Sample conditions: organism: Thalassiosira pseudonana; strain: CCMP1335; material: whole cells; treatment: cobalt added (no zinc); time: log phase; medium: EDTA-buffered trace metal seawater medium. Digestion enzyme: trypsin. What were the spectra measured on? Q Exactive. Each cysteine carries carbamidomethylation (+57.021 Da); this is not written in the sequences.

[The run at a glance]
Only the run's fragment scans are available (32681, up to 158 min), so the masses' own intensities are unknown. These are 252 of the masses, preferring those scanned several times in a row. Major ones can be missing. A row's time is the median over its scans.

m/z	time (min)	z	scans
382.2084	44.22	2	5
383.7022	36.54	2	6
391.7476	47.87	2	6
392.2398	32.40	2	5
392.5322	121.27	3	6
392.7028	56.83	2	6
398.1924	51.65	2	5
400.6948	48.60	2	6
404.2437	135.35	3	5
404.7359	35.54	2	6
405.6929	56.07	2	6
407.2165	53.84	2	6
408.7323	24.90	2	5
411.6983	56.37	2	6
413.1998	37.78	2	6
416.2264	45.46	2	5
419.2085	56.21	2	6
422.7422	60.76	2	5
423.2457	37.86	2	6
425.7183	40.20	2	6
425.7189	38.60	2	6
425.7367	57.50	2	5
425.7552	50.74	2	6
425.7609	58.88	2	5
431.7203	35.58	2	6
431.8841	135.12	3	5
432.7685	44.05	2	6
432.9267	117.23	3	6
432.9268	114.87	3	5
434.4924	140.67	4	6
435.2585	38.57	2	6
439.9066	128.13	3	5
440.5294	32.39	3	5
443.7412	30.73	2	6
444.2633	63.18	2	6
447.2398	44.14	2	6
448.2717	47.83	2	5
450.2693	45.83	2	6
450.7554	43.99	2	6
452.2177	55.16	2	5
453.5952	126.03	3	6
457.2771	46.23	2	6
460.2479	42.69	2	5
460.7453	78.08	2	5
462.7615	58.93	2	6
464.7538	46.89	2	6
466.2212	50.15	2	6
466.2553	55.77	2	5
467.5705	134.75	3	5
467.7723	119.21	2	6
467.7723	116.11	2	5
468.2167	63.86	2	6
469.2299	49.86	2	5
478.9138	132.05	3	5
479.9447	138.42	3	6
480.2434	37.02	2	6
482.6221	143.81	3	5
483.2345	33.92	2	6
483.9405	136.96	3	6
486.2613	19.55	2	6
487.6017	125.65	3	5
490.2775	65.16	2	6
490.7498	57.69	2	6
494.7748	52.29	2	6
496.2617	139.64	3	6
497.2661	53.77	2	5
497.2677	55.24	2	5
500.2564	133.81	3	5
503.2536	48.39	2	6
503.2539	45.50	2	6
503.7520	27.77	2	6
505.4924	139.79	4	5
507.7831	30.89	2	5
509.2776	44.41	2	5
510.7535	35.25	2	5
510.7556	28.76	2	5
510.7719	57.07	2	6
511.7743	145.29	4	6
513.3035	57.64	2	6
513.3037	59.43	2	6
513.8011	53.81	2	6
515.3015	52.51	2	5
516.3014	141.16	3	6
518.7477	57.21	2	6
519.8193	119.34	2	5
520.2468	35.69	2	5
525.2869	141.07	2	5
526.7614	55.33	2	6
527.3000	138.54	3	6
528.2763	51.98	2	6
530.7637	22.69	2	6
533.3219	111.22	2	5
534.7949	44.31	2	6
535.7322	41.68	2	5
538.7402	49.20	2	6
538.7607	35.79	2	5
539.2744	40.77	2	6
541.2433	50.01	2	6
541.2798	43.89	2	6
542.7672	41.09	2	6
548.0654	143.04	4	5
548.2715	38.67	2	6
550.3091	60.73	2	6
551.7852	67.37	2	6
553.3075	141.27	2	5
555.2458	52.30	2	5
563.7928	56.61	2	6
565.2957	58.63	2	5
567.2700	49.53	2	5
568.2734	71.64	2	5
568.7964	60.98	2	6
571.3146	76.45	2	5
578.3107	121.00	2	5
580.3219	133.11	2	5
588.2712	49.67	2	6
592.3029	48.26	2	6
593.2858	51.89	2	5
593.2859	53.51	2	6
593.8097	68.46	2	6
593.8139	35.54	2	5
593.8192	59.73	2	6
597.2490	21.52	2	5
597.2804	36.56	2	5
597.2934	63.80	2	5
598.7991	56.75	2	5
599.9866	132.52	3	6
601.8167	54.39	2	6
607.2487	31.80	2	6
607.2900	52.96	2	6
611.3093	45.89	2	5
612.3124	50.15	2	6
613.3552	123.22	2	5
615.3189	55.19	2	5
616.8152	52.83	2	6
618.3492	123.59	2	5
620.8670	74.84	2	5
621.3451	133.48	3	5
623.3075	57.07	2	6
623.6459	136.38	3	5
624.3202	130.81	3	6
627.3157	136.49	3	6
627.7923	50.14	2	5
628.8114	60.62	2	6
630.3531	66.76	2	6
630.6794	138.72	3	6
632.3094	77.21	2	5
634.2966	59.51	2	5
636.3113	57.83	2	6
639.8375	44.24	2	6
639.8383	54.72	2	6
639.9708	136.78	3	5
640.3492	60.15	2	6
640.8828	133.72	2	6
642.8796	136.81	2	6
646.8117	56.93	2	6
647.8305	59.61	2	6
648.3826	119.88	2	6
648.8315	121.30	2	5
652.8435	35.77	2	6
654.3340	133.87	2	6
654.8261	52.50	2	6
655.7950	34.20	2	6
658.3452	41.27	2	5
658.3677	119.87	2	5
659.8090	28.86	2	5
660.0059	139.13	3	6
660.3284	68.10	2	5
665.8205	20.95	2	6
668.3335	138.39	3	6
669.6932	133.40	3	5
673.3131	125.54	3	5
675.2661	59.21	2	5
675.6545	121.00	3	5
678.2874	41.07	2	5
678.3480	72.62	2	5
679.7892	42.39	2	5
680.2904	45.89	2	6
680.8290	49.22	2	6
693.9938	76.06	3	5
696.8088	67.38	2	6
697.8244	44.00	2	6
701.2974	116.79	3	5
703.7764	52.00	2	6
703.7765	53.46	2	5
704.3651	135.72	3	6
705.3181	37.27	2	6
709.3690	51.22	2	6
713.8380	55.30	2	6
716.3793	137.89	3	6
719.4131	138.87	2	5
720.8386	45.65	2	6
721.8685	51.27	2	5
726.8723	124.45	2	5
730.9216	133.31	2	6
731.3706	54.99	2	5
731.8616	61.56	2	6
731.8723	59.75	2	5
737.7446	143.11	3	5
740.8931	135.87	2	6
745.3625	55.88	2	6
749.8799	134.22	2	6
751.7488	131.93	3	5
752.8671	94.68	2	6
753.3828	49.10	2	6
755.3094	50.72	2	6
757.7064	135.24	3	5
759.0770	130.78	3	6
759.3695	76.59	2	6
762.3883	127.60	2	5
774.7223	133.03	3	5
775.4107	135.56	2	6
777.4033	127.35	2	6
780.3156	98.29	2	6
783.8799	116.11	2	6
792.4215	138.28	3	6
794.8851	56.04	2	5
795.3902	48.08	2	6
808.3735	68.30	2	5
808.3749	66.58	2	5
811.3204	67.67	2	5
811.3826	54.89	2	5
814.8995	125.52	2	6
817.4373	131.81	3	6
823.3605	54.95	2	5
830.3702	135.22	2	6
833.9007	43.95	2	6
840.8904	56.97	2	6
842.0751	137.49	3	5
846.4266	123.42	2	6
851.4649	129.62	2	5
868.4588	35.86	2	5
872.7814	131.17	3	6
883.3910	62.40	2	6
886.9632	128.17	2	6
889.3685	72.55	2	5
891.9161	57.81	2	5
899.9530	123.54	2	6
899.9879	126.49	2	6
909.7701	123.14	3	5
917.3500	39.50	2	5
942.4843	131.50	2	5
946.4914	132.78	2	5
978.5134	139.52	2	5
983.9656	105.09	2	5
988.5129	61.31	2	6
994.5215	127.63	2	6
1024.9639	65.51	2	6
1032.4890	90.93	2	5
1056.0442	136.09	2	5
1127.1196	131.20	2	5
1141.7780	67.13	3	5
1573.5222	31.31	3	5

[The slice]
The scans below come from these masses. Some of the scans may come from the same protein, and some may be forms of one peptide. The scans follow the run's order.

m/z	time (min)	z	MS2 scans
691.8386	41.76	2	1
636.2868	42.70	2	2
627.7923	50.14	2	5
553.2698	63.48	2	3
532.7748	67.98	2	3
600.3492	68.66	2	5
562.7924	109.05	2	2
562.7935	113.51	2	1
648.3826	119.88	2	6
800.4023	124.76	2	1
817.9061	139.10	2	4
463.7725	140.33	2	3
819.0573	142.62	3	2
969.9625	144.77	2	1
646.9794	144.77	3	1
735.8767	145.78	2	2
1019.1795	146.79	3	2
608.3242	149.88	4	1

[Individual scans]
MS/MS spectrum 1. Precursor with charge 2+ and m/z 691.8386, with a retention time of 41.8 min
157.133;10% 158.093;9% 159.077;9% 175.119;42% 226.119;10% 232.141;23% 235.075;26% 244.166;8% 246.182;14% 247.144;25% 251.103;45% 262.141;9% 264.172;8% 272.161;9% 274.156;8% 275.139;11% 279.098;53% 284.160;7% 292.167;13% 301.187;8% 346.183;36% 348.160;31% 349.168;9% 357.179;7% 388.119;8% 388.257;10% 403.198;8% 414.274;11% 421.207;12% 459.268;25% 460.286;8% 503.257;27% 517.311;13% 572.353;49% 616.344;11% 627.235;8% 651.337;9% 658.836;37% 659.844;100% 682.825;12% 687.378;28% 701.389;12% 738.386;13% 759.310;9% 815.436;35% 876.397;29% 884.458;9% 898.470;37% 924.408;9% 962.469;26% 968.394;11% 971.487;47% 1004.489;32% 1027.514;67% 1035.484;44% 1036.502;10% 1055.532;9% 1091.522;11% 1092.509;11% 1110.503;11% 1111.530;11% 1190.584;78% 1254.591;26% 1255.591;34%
Best match: KYEM(+15.99)NELLNGR (confidence 0.99)
Protein: Chlorophyll a-b binding protein, chloroplastic (THAPSDRAFT_bd1160, B8LE60, Thalassiosira pseudonana)
Peak assignments:
y1-NH3 158.09
y1 175.12
y2 232.14
a2 264.17
b2-H2O 274.16
b2-NH3 275.14
b2 292.17
y3 346.18
int. NEL 357.18
b3-H2O 403.20
b3 421.21
y4 459.27
y5 572.35
precursor-CH4SO^2 659.84
precursor-H2O^2 682.83
y6 701.39
y7 815.44
y8-CH4SO 898.47
b7 924.41
y8 962.47
y9-CH4SO 1027.51
y9 1091.52
y10-CH4SO 1190.58
y10 1254.59
y10 isotope 1255.59

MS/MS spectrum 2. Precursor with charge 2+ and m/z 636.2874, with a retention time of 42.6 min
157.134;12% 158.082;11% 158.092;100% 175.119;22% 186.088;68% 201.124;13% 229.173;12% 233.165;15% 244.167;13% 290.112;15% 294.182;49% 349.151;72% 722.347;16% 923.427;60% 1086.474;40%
Best match: NAYSNAQNDFK (confidence 0.90)
Protein: VPS9 domain-containing protein (THAPSDRAFT_22869, B8C3M4, Thalassiosira pseudonana)
Peak assignments:
a2 158.09
b2 186.09
y2 294.18
b3 349.15
y6 722.35
y8 923.43

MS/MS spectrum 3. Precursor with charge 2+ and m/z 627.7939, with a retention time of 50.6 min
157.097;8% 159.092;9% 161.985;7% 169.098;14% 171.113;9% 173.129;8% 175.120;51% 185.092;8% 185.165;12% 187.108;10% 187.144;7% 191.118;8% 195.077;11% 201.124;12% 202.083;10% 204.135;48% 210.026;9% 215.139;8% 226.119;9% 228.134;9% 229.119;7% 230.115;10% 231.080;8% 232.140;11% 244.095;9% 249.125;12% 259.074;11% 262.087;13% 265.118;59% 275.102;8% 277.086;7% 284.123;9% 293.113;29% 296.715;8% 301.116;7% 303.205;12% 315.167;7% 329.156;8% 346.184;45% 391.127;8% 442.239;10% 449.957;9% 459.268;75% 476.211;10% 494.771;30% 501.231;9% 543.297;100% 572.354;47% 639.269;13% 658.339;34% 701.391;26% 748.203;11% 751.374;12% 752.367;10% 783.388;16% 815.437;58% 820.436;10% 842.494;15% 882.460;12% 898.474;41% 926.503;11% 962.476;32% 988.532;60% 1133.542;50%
Against scan 1, this peptide measures about 128.09 Da lighter. Recurring here: scan 1's y1, y2, y3, y4, y5, y6, y7 and y8. Shifted by that mass: that scan's b3 to 293.11 (b2 here).
Best match: YEM(+15.99)NELLNGR (confidence 0.99)
Protein: Chlorophyll a-b binding protein, chloroplastic (THAPSDRAFT_bd1160, B8LE60, Thalassiosira pseudonana)
Peak assignments:
y1 175.12
y2 232.14
a2 265.12
b2-H2O 275.10
b2 293.11
y3-NH3 329.16
y3 346.18
int. EM(+15.99)N 391.13
y4-NH3 442.24
y4 459.27
y5 572.35
y6 701.39
y7 815.44
y8-CH4SO 898.47
y8 962.48

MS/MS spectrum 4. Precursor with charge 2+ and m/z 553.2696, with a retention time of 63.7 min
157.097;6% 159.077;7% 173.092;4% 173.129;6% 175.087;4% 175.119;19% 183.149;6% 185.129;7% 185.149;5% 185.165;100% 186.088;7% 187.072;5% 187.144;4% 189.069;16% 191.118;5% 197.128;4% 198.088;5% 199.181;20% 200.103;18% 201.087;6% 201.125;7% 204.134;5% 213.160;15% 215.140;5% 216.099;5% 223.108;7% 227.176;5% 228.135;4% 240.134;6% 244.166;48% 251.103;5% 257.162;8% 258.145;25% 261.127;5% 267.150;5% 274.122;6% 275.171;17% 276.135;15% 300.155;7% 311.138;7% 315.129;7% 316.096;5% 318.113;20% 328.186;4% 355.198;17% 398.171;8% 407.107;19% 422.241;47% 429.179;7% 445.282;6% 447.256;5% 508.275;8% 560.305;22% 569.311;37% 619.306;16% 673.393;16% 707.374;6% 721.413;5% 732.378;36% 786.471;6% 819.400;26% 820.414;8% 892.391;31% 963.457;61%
Best match: AAGSSYFFQK (confidence 0.99)
Protein: 60S subunit ribosomal protein L27 (Rpl27, B8CDJ9, Thalassiosira pseudonana)
Peak assignments:
int. AGS-H2O 198.09
b3 200.10
int. AGS 216.10
y2-H2O 257.16
y2-NH3 258.15
y2 275.17
int. SYF 398.17
y3 422.24
y4 569.31
y5 732.38
y6 819.40
y8 963.46

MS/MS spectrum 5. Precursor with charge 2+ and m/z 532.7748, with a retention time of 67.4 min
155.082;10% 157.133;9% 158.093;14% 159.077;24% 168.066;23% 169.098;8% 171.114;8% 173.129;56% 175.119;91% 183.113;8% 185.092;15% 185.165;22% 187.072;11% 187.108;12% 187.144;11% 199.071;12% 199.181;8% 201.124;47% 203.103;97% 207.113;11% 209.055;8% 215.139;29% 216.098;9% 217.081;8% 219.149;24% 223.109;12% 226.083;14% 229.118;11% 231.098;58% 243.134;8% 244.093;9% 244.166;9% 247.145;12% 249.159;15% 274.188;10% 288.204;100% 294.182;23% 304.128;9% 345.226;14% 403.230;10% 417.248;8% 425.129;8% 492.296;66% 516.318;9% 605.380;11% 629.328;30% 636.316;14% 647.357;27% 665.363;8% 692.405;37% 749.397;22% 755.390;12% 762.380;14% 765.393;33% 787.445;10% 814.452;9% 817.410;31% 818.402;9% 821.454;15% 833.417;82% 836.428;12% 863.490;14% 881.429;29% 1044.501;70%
Best match: ENESIFAVR (confidence 0.99)
Protein: VPS9 domain-containing protein (THAPSDRAFT_22869, B8C3M4, Thalassiosira pseudonana)
Peak assignments:
y1-NH3 158.09
y1 175.12
a2 216.10
b2-H2O 226.08
b2 244.09
y2 274.19
y3 345.23
y4 492.30
y5 605.38
y6 692.41
y7 821.45

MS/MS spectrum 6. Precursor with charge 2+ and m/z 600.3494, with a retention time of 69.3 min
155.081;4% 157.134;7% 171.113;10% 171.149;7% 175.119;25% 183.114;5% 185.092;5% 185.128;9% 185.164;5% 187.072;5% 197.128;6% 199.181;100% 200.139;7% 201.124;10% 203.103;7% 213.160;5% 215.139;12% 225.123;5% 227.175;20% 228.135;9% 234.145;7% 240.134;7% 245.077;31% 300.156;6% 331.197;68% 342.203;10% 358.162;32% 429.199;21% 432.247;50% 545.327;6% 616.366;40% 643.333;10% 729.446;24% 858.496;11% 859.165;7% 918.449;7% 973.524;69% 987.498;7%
Best match: IIDEIAITPSK (confidence 0.99)
Protein: 40S ribosomal protein S17 (THAPSDRAFT_37809, B8LCF3, Thalassiosira pseudonana)
Peak assignments:
int. IA-CO 157.13
int. PS 185.09
int. IA 185.13
int. IT-H2O 197.13
a2 199.18
int. IT 215.14
b2 227.18
y2 234.15
int. DE 245.08
y3 331.20
b3 342.20
int. IDE 358.16
int. DEIA 429.20
y4 432.25
y5 545.33
y6 616.37
y7 729.45
y8 858.50
y9 973.52

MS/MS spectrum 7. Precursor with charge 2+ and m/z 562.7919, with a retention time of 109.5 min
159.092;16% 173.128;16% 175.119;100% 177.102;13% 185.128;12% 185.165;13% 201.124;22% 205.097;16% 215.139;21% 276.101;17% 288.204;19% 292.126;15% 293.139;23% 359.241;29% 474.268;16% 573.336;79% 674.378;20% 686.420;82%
Best match: FGSM(+15.99)IVDALR (confidence 0.99)
Protein: Acetyl-coa carboxylase (ACC, B5YMF5, Thalassiosira pseudonana)
Peak assignments:
y1 175.12
a2 177.10
int. AL 185.13
b2 205.10
y2 288.20
y3 359.24
y4 474.27
y5 573.34
y6 686.42

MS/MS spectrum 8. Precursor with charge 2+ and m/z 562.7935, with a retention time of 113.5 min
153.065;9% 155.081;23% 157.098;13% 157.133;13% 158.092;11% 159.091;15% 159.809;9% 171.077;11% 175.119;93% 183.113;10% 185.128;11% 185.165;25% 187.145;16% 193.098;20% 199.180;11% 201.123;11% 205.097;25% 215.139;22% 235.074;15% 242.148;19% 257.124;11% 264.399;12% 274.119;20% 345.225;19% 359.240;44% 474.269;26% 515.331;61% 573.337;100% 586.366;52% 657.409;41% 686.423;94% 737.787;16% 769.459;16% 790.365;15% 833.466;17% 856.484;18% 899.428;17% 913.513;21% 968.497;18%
Same precursor as scan 7, but 4 min later. The peaks in common include that scan's b2, y1, y3, y4, y5 and y6.
Best match: FGSM(+15.99)IVDALR (confidence 0.99)
Protein: Acetyl-coa carboxylase (ACC, B5YMF5, Thalassiosira pseudonana)
Peak assignments:
int. AL-CO 157.13
y1-NH3 158.09
y1 175.12
int. AL 185.13
b2 205.10
int. SM(+15.99) 235.07
b3-H2O 274.12
y3 359.24
y4 474.27
y5 573.34
y6 686.42
y7-CH4SO 769.46
y7 833.47
y9-CH4SO 913.51

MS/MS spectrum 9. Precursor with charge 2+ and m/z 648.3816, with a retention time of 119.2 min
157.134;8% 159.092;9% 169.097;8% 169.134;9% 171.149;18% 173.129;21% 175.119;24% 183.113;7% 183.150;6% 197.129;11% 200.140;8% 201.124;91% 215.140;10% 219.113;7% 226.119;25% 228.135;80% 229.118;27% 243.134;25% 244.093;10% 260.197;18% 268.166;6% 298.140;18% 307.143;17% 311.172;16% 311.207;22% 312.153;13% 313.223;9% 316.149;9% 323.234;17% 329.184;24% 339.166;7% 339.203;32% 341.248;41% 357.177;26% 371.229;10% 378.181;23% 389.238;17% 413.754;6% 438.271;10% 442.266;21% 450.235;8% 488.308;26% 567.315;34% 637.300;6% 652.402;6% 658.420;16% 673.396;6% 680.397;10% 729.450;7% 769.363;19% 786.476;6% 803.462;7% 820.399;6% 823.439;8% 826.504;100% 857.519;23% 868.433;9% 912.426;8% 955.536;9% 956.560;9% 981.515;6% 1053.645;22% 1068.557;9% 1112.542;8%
Best match: GGILEPAGIVEIK (confidence 0.95)
Protein: Acetyl-coa carboxylase (ACC, B5YMF5, Thalassiosira pseudonana)
Peak assignments:
a3 200.14
int. PAG 226.12
b3 228.14
y2 260.20
int. EPA 298.14
int. PAGI 339.20
y3-H2O 371.23
y3 389.24
y8^2 413.75
int. PAGIV 438.27
y4 488.31
b6 567.32
y6 658.42
y7 729.45
y8 826.50
y9 955.54

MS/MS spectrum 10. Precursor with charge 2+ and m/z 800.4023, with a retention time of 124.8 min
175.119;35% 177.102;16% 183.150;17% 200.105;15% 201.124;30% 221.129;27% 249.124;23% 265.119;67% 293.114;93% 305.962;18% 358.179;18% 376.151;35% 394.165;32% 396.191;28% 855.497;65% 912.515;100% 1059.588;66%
Best match: YETFFGPGVGAEVVK (confidence 0.90)
Protein: Thylakoid membrane protein (THAPSDRAFT_4382, B8BZ46, Thalassiosira pseudonana)
Peak assignments:
int. TF-CO 221.13
int. TF 249.12
a2 265.12
b2 293.11
b3-H2O 376.15
b3 394.17
int. TFF 396.19
y9 855.50
y10 912.52
y11 1059.59

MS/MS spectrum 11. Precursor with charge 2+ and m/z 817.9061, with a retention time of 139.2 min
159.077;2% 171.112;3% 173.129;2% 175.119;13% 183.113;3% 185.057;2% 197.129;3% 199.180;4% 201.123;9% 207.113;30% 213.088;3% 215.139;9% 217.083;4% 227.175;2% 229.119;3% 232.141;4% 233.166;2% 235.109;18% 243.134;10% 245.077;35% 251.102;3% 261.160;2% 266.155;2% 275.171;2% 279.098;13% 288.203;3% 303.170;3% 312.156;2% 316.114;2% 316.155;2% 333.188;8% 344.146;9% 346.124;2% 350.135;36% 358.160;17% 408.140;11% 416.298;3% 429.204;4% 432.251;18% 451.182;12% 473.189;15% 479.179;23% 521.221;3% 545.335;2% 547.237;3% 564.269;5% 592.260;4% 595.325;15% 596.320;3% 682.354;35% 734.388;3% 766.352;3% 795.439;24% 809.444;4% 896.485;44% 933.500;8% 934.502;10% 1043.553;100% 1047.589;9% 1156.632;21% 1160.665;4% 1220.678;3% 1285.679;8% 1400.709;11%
Best match: AYDEIFTLSYVTGR (confidence 0.99)
Protein: Acetyl-coa carboxylase (ACC, B5YMF5, Thalassiosira pseudonana)
Peak assignments:
int. TG 159.08
int. LS-CO 173.13
y1 175.12
int. LS-H2O 183.11
int. TL-H2O 197.13
int. LS 201.12
a2 207.11
int. TL 215.14
int. DE-CO 217.08
y2 232.14
int. IF-CO 233.17
b2 235.11
int. EI 243.13
int. DE 245.08
int. SY 251.10
int. IF 261.16
int. YD 279.10
y3 333.19
b3 350.14
int. DEI 358.16
int. YDE 408.14
a4 451.18
b4 479.18
a5 564.27
b5 592.26
y5 595.33
y6 682.35
y7 795.44
y8 896.49
y9 1043.55
y10 1156.63
y11 1285.68
y12 1400.71

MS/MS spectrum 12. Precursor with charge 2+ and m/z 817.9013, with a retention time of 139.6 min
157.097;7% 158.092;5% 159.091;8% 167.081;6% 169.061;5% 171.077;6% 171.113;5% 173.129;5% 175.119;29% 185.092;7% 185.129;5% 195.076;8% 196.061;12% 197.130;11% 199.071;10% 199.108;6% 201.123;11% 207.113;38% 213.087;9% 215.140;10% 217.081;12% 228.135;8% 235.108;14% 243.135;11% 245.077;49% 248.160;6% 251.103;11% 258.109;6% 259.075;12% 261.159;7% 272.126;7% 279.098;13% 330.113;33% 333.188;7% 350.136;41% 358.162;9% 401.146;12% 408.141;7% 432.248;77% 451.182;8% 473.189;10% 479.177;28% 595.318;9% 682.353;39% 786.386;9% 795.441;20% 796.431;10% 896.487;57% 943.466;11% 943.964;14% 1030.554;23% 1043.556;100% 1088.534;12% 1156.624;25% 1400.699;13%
The same precursor as scan 11 and at about the same time. Recurring here: that scan's y3, y5, y6, y7, y8, y9, y10 and y12.
Best match: AYDEIFTLSYVTGR (confidence 0.90)
Protein: Acetyl-coa carboxylase (ACC, B5YMF5, Thalassiosira pseudonana)
Peak assignments:
y1-NH3 158.09
int. LS-CO 173.13
y1 175.12
int. TL-H2O 197.13
int. LS 201.12
a2 207.11
int. TL 215.14
int. DE-CO 217.08
b2 235.11
int. EI 243.14
int. DE 245.08
int. SY 251.10
int. IF 261.16
int. YD 279.10
y3 333.19
b3 350.14
int. DEI 358.16
int. YDE 408.14
a4 451.18
b4 479.18
y5 595.32
y6 682.35
y7 795.44
y8 896.49
y9 1043.56
y10 1156.62
y12 1400.70

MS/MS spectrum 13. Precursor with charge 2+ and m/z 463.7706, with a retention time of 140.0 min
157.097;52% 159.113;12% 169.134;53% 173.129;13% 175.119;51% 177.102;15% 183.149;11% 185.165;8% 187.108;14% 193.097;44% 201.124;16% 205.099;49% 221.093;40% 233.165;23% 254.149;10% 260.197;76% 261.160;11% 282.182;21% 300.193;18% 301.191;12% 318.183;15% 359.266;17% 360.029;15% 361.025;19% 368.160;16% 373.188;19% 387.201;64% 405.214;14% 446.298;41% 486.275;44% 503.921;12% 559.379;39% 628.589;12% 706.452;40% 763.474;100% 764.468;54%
Best match: YGFLSVIK (confidence 0.99)
Protein: Acetyl-coa carboxylase (ACC, B5YMF5, Thalassiosira pseudonana)
Peak assignments:
a2 193.10
b2 221.09
y2 260.20
int. LSV-H2O 282.18
int. LSV 300.19
int. GFL 318.18
y3 359.27
b3 368.16
int. GFLS 405.21
y4 446.30
y5 559.38
y6 706.45
y7 763.47

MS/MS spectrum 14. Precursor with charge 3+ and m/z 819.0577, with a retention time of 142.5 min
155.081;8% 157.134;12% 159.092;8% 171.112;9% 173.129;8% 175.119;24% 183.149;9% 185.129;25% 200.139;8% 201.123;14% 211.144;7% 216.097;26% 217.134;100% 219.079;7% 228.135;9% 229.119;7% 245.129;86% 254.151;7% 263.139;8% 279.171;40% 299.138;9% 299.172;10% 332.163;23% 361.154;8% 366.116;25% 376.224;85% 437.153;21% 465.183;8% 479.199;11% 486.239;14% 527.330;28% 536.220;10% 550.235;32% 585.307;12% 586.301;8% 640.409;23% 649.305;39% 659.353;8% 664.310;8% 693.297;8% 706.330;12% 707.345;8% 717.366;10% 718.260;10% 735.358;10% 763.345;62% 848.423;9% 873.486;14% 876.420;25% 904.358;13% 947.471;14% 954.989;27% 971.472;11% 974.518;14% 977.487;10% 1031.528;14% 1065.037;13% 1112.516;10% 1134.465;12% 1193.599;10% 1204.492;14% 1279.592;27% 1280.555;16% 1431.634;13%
Best match: LAMM(+31.99)AVGGIATQSVM(+15.99)NDHGFPFL (confidence 0.55); or LAM(+31.99)MAVGGIATQSVM(+15.99)NDHGFPFL (confidence 0.35)
Protein: Chlorophyll a-b binding protein, chloroplastic (THAPSDRAFT_bd1160, B8LE60, Thalassiosira pseudonana)
Peak assignments, assuming the first:
a2 157.13
b2 185.13
int. AVG 228.14
y2 279.17
int. GGIA 299.17
int. VM(+15.99)N 361.15
int. AMM(+31.99) 366.12
y3 376.22
int. AMM(+31.99)A 437.15
int. MM(+31.99)AV 465.18
b4 479.20
b5 550.24
b6 649.31
b7 706.33
y6 717.37
a8 735.36
b8 763.35
b9 876.42
b10 947.47
y11 1279.59

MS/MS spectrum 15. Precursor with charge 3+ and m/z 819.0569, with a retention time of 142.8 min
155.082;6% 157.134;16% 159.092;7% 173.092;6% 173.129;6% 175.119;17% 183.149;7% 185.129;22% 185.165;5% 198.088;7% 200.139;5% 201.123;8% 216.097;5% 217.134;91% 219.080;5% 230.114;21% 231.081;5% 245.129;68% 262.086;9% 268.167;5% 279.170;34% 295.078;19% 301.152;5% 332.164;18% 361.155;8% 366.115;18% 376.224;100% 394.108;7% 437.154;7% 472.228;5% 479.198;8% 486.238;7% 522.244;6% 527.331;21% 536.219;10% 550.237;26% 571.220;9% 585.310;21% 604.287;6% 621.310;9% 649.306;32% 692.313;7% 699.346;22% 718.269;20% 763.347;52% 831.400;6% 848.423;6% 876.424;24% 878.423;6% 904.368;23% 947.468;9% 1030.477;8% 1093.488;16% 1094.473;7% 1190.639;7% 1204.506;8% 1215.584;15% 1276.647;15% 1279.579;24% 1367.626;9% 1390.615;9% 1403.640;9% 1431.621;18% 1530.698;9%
Best match: LAMM(+31.99)AVGGIATQSVM(+15.99)NDHGFPFL (confidence 0.50); or LAM(+31.99)MAVGGIATQSVM(+15.99)NDHGFPFL (confidence 0.35)
Protein: Chlorophyll a-b binding protein, chloroplastic (THAPSDRAFT_bd1160, B8LE60, Thalassiosira pseudonana)
Peak assignments, assuming the first:
a2 157.13
b2 185.13
y2 279.17
int. ATQ 301.15
int. VM(+15.99)N 361.16
int. AMM(+31.99) 366.12
y3 376.22
int. AMM(+31.99)A 437.15
b4 479.20
a5 522.24
b5 550.24
a6 621.31
b6 649.31
b8 763.35
b9 876.42
b10 947.47
y9 1093.49
y11-CH4SO 1215.58
y11 1279.58
y12-NH3 1390.62

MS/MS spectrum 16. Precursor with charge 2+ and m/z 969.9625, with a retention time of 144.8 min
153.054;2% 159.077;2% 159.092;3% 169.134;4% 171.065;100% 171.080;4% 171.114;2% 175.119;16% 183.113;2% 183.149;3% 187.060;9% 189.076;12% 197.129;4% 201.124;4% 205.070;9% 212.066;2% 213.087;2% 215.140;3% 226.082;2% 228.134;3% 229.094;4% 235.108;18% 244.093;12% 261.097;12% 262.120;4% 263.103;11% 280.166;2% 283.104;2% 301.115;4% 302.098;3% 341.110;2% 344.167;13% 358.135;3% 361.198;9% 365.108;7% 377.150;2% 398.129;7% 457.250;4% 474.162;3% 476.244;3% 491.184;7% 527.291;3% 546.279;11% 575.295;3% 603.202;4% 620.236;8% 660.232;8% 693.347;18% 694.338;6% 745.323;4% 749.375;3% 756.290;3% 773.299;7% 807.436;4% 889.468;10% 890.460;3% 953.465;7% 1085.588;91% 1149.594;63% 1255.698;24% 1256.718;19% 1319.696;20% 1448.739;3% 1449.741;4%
Best match: DFNNEGLPVM(+15.99)IFANWR (confidence 0.99)
Protein: Acetyl-coa carboxylase (ACC, B5YMF5, Thalassiosira pseudonana)
Peak assignments:
immonium W 159.09
y1 175.12
a2 235.11
b2 263.10
int. NEG-H2O 283.10
int. NEG 301.12
y2-NH3 344.17
int. NNE 358.14
y2 361.20
b3 377.15
int. LPVM(+15.99) 457.25
b4-NH3 474.16
b4 491.18
y4 546.28
y9^2 575.30
b5-NH3 603.20
b5 620.24
b6-NH3 660.23
y5 693.35
y7-CH4SO 889.47
y7 953.47
y9-CH4SO 1085.59
y9 1149.59
y11-CH4SO 1255.70
y11 1319.70
y12 1448.74
y12 isotope 1449.74

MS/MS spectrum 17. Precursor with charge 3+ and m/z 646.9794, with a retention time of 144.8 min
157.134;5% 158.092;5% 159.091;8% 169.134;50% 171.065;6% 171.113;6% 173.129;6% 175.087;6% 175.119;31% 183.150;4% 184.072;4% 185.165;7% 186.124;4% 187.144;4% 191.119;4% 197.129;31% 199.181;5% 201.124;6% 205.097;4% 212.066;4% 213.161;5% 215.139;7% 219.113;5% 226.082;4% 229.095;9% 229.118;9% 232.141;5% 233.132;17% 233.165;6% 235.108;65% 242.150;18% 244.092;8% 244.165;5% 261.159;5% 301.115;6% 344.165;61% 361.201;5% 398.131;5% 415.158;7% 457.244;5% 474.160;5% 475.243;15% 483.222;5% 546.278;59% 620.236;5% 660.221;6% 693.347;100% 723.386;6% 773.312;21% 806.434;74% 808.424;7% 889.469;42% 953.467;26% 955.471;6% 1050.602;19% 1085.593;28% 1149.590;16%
The same neutral mass as scan 16, in a different charge state and at about the same time. Shared peaks include that scan's b5, y1, y2, y4, y5, y7 and y9.
Best match: DFNNEGLPVM(+15.99)IFANWR (confidence 0.99)
Protein: Acetyl-coa carboxylase (ACC, B5YMF5, Thalassiosira pseudonana)
Peak assignments:
y1-NH3 158.09
immonium W 159.09
int. PV-CO 169.13
int. GL 171.11
y1 175.12
int. FA-CO 191.12
int. PV 197.13
int. FA 219.11
int. NE-H2O 226.08
int. NN 229.10
int. IF-CO 233.17
a2 235.11
int. NE 244.09
int. IF 261.16
int. NEG 301.12
int. PVM(+15.99) 344.17
y2 361.20
int. NNEG 415.16
b4-NH3 474.16
y3 475.24
y4 546.28
b5 620.24
b6-NH3 660.22
y5 693.35
b7-NH3 773.31
y6 806.43
y7-CH4SO 889.47
y7 953.47
y9-CH4SO 1085.59
y9 1149.59

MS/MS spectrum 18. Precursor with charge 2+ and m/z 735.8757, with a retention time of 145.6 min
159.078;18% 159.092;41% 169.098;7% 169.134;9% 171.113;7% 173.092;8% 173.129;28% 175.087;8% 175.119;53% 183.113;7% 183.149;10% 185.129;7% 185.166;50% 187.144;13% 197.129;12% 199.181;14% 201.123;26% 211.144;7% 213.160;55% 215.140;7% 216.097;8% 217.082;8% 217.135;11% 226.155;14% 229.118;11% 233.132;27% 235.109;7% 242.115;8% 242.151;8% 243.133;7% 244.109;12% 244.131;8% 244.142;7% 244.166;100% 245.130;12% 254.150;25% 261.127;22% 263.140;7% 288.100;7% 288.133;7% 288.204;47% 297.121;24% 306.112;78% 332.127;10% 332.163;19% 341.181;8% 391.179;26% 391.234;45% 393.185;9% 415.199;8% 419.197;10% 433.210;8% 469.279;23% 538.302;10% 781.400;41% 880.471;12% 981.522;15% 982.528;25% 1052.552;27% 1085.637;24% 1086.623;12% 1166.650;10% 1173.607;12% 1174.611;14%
Best match: SAM(+15.99)LATVGWFFPK (confidence 0.99)
Protein: Uncharacterized protein (THAPSDRAFT_23808, B8C770, Thalassiosira pseudonana)
Peak assignments:
b2 159.08
immonium W 159.09
y2-H2O 226.16
b3-CH4SO 242.12
y2 244.17
b3-H2O 288.10
b3 306.11
int. AM(+15.99)L 332.16
int. GWF 391.18
y3 391.23
b4 419.20
int. M(+15.99)LAT 433.21
y4 538.30
y6 781.40
y7 880.47
y8 981.52
y9 1052.55

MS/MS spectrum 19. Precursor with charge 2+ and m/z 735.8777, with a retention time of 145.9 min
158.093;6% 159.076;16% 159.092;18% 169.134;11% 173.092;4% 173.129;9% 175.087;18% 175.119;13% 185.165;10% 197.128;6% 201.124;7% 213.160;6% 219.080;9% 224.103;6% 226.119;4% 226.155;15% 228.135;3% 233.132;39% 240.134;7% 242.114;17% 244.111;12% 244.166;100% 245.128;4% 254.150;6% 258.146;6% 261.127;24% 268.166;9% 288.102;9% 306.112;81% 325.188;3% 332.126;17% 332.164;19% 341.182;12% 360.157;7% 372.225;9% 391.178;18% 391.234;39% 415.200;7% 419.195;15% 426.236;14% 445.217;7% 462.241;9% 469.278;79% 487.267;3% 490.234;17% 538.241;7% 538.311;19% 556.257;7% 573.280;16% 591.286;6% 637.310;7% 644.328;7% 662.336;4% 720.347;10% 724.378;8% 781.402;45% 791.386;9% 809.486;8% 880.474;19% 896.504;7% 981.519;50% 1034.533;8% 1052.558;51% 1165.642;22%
Same precursor as scan 18 and at about the same time. The peaks in common include that scan's b3, b4, y2, y3, y6, y7, y8 and y9.
Best match: SAM(+15.99)LATVGWFFPK (confidence 0.99)
Protein: Uncharacterized protein (THAPSDRAFT_23808, B8C770, Thalassiosira pseudonana)
Peak assignments:
b2 159.08
immonium W 159.09
int. AT 173.09
int. TV-CO 173.13
int. TV 201.12
int. AM(+15.99) 219.08
y2-H2O 226.16
int. M(+15.99)L-CO 233.13
int. TVG-H2O 240.13
b3-CH4SO 242.11
int. GW 244.11
y2 244.17
int. FP 245.13
int. TVG 258.15
int. M(+15.99)L 261.13
b3-H2O 288.10
b3 306.11
int. AM(+15.99)L 332.16
int. GWF 391.18
y3 391.23
b4 419.20
b5-CH4SO 426.24
a5 462.24
b5 490.23
b6 591.29
y5 724.38
y6 781.40
y7 880.47
y8 981.52
y9 1052.56
y10 1165.64

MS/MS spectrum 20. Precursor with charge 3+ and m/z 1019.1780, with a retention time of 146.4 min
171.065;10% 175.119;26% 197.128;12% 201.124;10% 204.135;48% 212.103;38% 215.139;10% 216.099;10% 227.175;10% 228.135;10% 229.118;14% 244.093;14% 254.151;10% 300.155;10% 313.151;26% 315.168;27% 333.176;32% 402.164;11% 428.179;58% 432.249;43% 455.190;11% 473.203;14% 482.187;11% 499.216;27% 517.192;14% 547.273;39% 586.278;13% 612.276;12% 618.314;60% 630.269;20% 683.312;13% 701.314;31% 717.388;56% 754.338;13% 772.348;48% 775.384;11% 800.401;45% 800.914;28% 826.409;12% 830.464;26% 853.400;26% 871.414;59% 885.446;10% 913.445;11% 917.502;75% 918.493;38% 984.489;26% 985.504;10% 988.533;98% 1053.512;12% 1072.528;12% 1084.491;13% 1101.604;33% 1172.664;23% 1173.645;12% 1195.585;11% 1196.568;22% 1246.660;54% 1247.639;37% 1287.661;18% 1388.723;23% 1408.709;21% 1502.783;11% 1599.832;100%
Best match: AGSADDIAAVISAAGGEPNTDAIASLVADVEGK (confidence 0.99)
Protein: Uncharacterized protein (THAPSDRAFT_23855, B8C7F9, Thalassiosira pseudonana)
Peak assignments:
int. IS 201.12
y2 204.14
int. PN 212.10
b3 216.10
int. DI 229.12
int. GGE 244.09
int. DIA 300.16
int. PNT 313.15
y3-H2O 315.17
y3 333.18
b5 402.16
int. PNTD 428.18
y4 432.25
int. PNTDA 499.22
b6 517.19
y5 547.27
y6 618.31
b7 630.27
b8-H2O 683.31
b8 701.31
y7 717.39
b9-H2O 754.34
b9 772.35
y16^2 800.40
y8 830.46
b10-H2O 853.40
b10 871.41
y19-NH3^2 913.45
y9 917.50
b11 984.49
y10 988.53
b12-H2O 1053.51
y11 1101.60
y12 1172.66
b14-H2O 1195.59
y13 1287.66
y14 1388.72
y15 1502.78
y16 1599.83

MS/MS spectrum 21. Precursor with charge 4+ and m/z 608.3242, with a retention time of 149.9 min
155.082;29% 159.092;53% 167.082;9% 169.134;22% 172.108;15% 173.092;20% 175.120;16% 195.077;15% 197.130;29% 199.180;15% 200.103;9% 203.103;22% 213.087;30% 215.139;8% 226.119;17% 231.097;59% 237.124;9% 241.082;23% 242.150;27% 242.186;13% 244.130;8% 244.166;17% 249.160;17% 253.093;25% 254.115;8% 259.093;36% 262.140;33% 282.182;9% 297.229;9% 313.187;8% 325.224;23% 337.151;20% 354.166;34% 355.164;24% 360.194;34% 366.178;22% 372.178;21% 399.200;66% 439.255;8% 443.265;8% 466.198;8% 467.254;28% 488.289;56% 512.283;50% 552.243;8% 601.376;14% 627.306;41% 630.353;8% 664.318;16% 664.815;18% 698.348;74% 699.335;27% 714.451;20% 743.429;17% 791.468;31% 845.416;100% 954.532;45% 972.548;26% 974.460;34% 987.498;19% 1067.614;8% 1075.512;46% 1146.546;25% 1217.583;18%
Best match: EELLKPVYLQAATEFADLHDK (confidence 0.90)
Protein: Acetyl-coa carboxylase (ACC, B5YMF5, Thalassiosira pseudonana)
Peak assignments:
int. AT-H2O 155.08
int. PV-CO 169.13
int. AT 173.09
int. PV 197.13
y3^2 200.10
a2 231.10
b2-H2O 241.08
int. LQ 242.15
int. LK 242.19
y2-H2O 244.13
int. HD 253.09
b2 259.09
y2 262.14
int. LQA 313.19
int. KPV 325.22
b3-H2O 354.17
int. PVY 360.19
int. DLH 366.18
b3 372.18
y3 399.20
b4-H2O 467.25
int. KPVY 488.29
y4 512.28
y5 627.31
y12-H2O^2 664.32
y12-NH3^2 664.82
y6 698.35
b7-H2O 791.47
y7 845.42
b8-H2O 954.53
b8 972.55
y8 974.46
b9-H2O 1067.61
y9 1075.51
y10 1146.55
y11 1217.58

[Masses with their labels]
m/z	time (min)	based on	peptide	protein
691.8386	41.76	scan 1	KYEM(+15.99)NELLNGR	Chlorophyll a-b binding protein, chloroplastic (B8LE60)
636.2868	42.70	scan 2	NAYSNAQNDFK	VPS9 domain-containing protein (B8C3M4)
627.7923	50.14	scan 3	YEM(+15.99)NELLNGR	Chlorophyll a-b binding protein, chloroplastic (B8LE60)
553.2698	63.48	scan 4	AAGSSYFFQK	Rpl27
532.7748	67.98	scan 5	ENESIFAVR	VPS9 domain-containing protein (B8C3M4)
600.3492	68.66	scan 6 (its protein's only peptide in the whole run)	IIDEIAITPSK	40S ribosomal protein S17 (B8LCF3) (rests on one peptide)
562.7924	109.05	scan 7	FGSM(+15.99)IVDALR	ACC
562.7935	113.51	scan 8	FGSM(+15.99)IVDALR	ACC
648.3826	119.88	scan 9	GGILEPAGIVEIK	ACC
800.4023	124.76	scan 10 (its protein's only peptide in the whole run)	YETFFGPGVGAEVVK	Thylakoid membrane protein (B8BZ46) (rests on one peptide)
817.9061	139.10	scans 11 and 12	AYDEIFTLSYVTGR	ACC
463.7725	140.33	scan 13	YGFLSVIK	ACC
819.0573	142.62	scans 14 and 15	LAMM(+31.99)AVGGIATQSVM(+15.99)NDHGFPFL (site uncertain)	Chlorophyll a-b binding protein, chloroplastic (B8LE60)
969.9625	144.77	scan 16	DFNNEGLPVM(+15.99)IFANWR	ACC
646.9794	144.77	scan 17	DFNNEGLPVM(+15.99)IFANWR	ACC
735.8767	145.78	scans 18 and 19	SAM(+15.99)LATVGWFFPK	Uncharacterized protein (B8C770)
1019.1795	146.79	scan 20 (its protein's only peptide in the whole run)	AGSADDIAAVISAAGGEPNTDAIASLVADVEGK	Uncharacterized protein (B8C7F9) (rests on one peptide)
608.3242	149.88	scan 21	EELLKPVYLQAATEFADLHDK	ACC

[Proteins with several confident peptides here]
- Scans 1, 3, 14 and 15: 3 peptides of Chlorophyll a-b binding protein, chloroplastic (THAPSDRAFT_bd1160, B8LE60, Thalassiosira pseudonana). These scans cover residues 98-131 of its 131 residues.
- Scans 2 and 5: 2 peptides of VPS9 domain-containing protein (THAPSDRAFT_22869, B8C3M4, Thalassiosira pseudonana). These scans cover residues 1192-1200 and 1294-1304 of its 3340 residues.
- Scans 7, 8, 9, 11, 12, 13, 16, 17 and 21: 6 peptides of Acetyl-coa carboxylase (ACC, B5YMF5, Thalassiosira pseudonana). These scans cover residues 1071-1078, 1606-1619, 1821-1836, 1852-1861, 1904-1916 and 1962-1982 of its 2088 residues.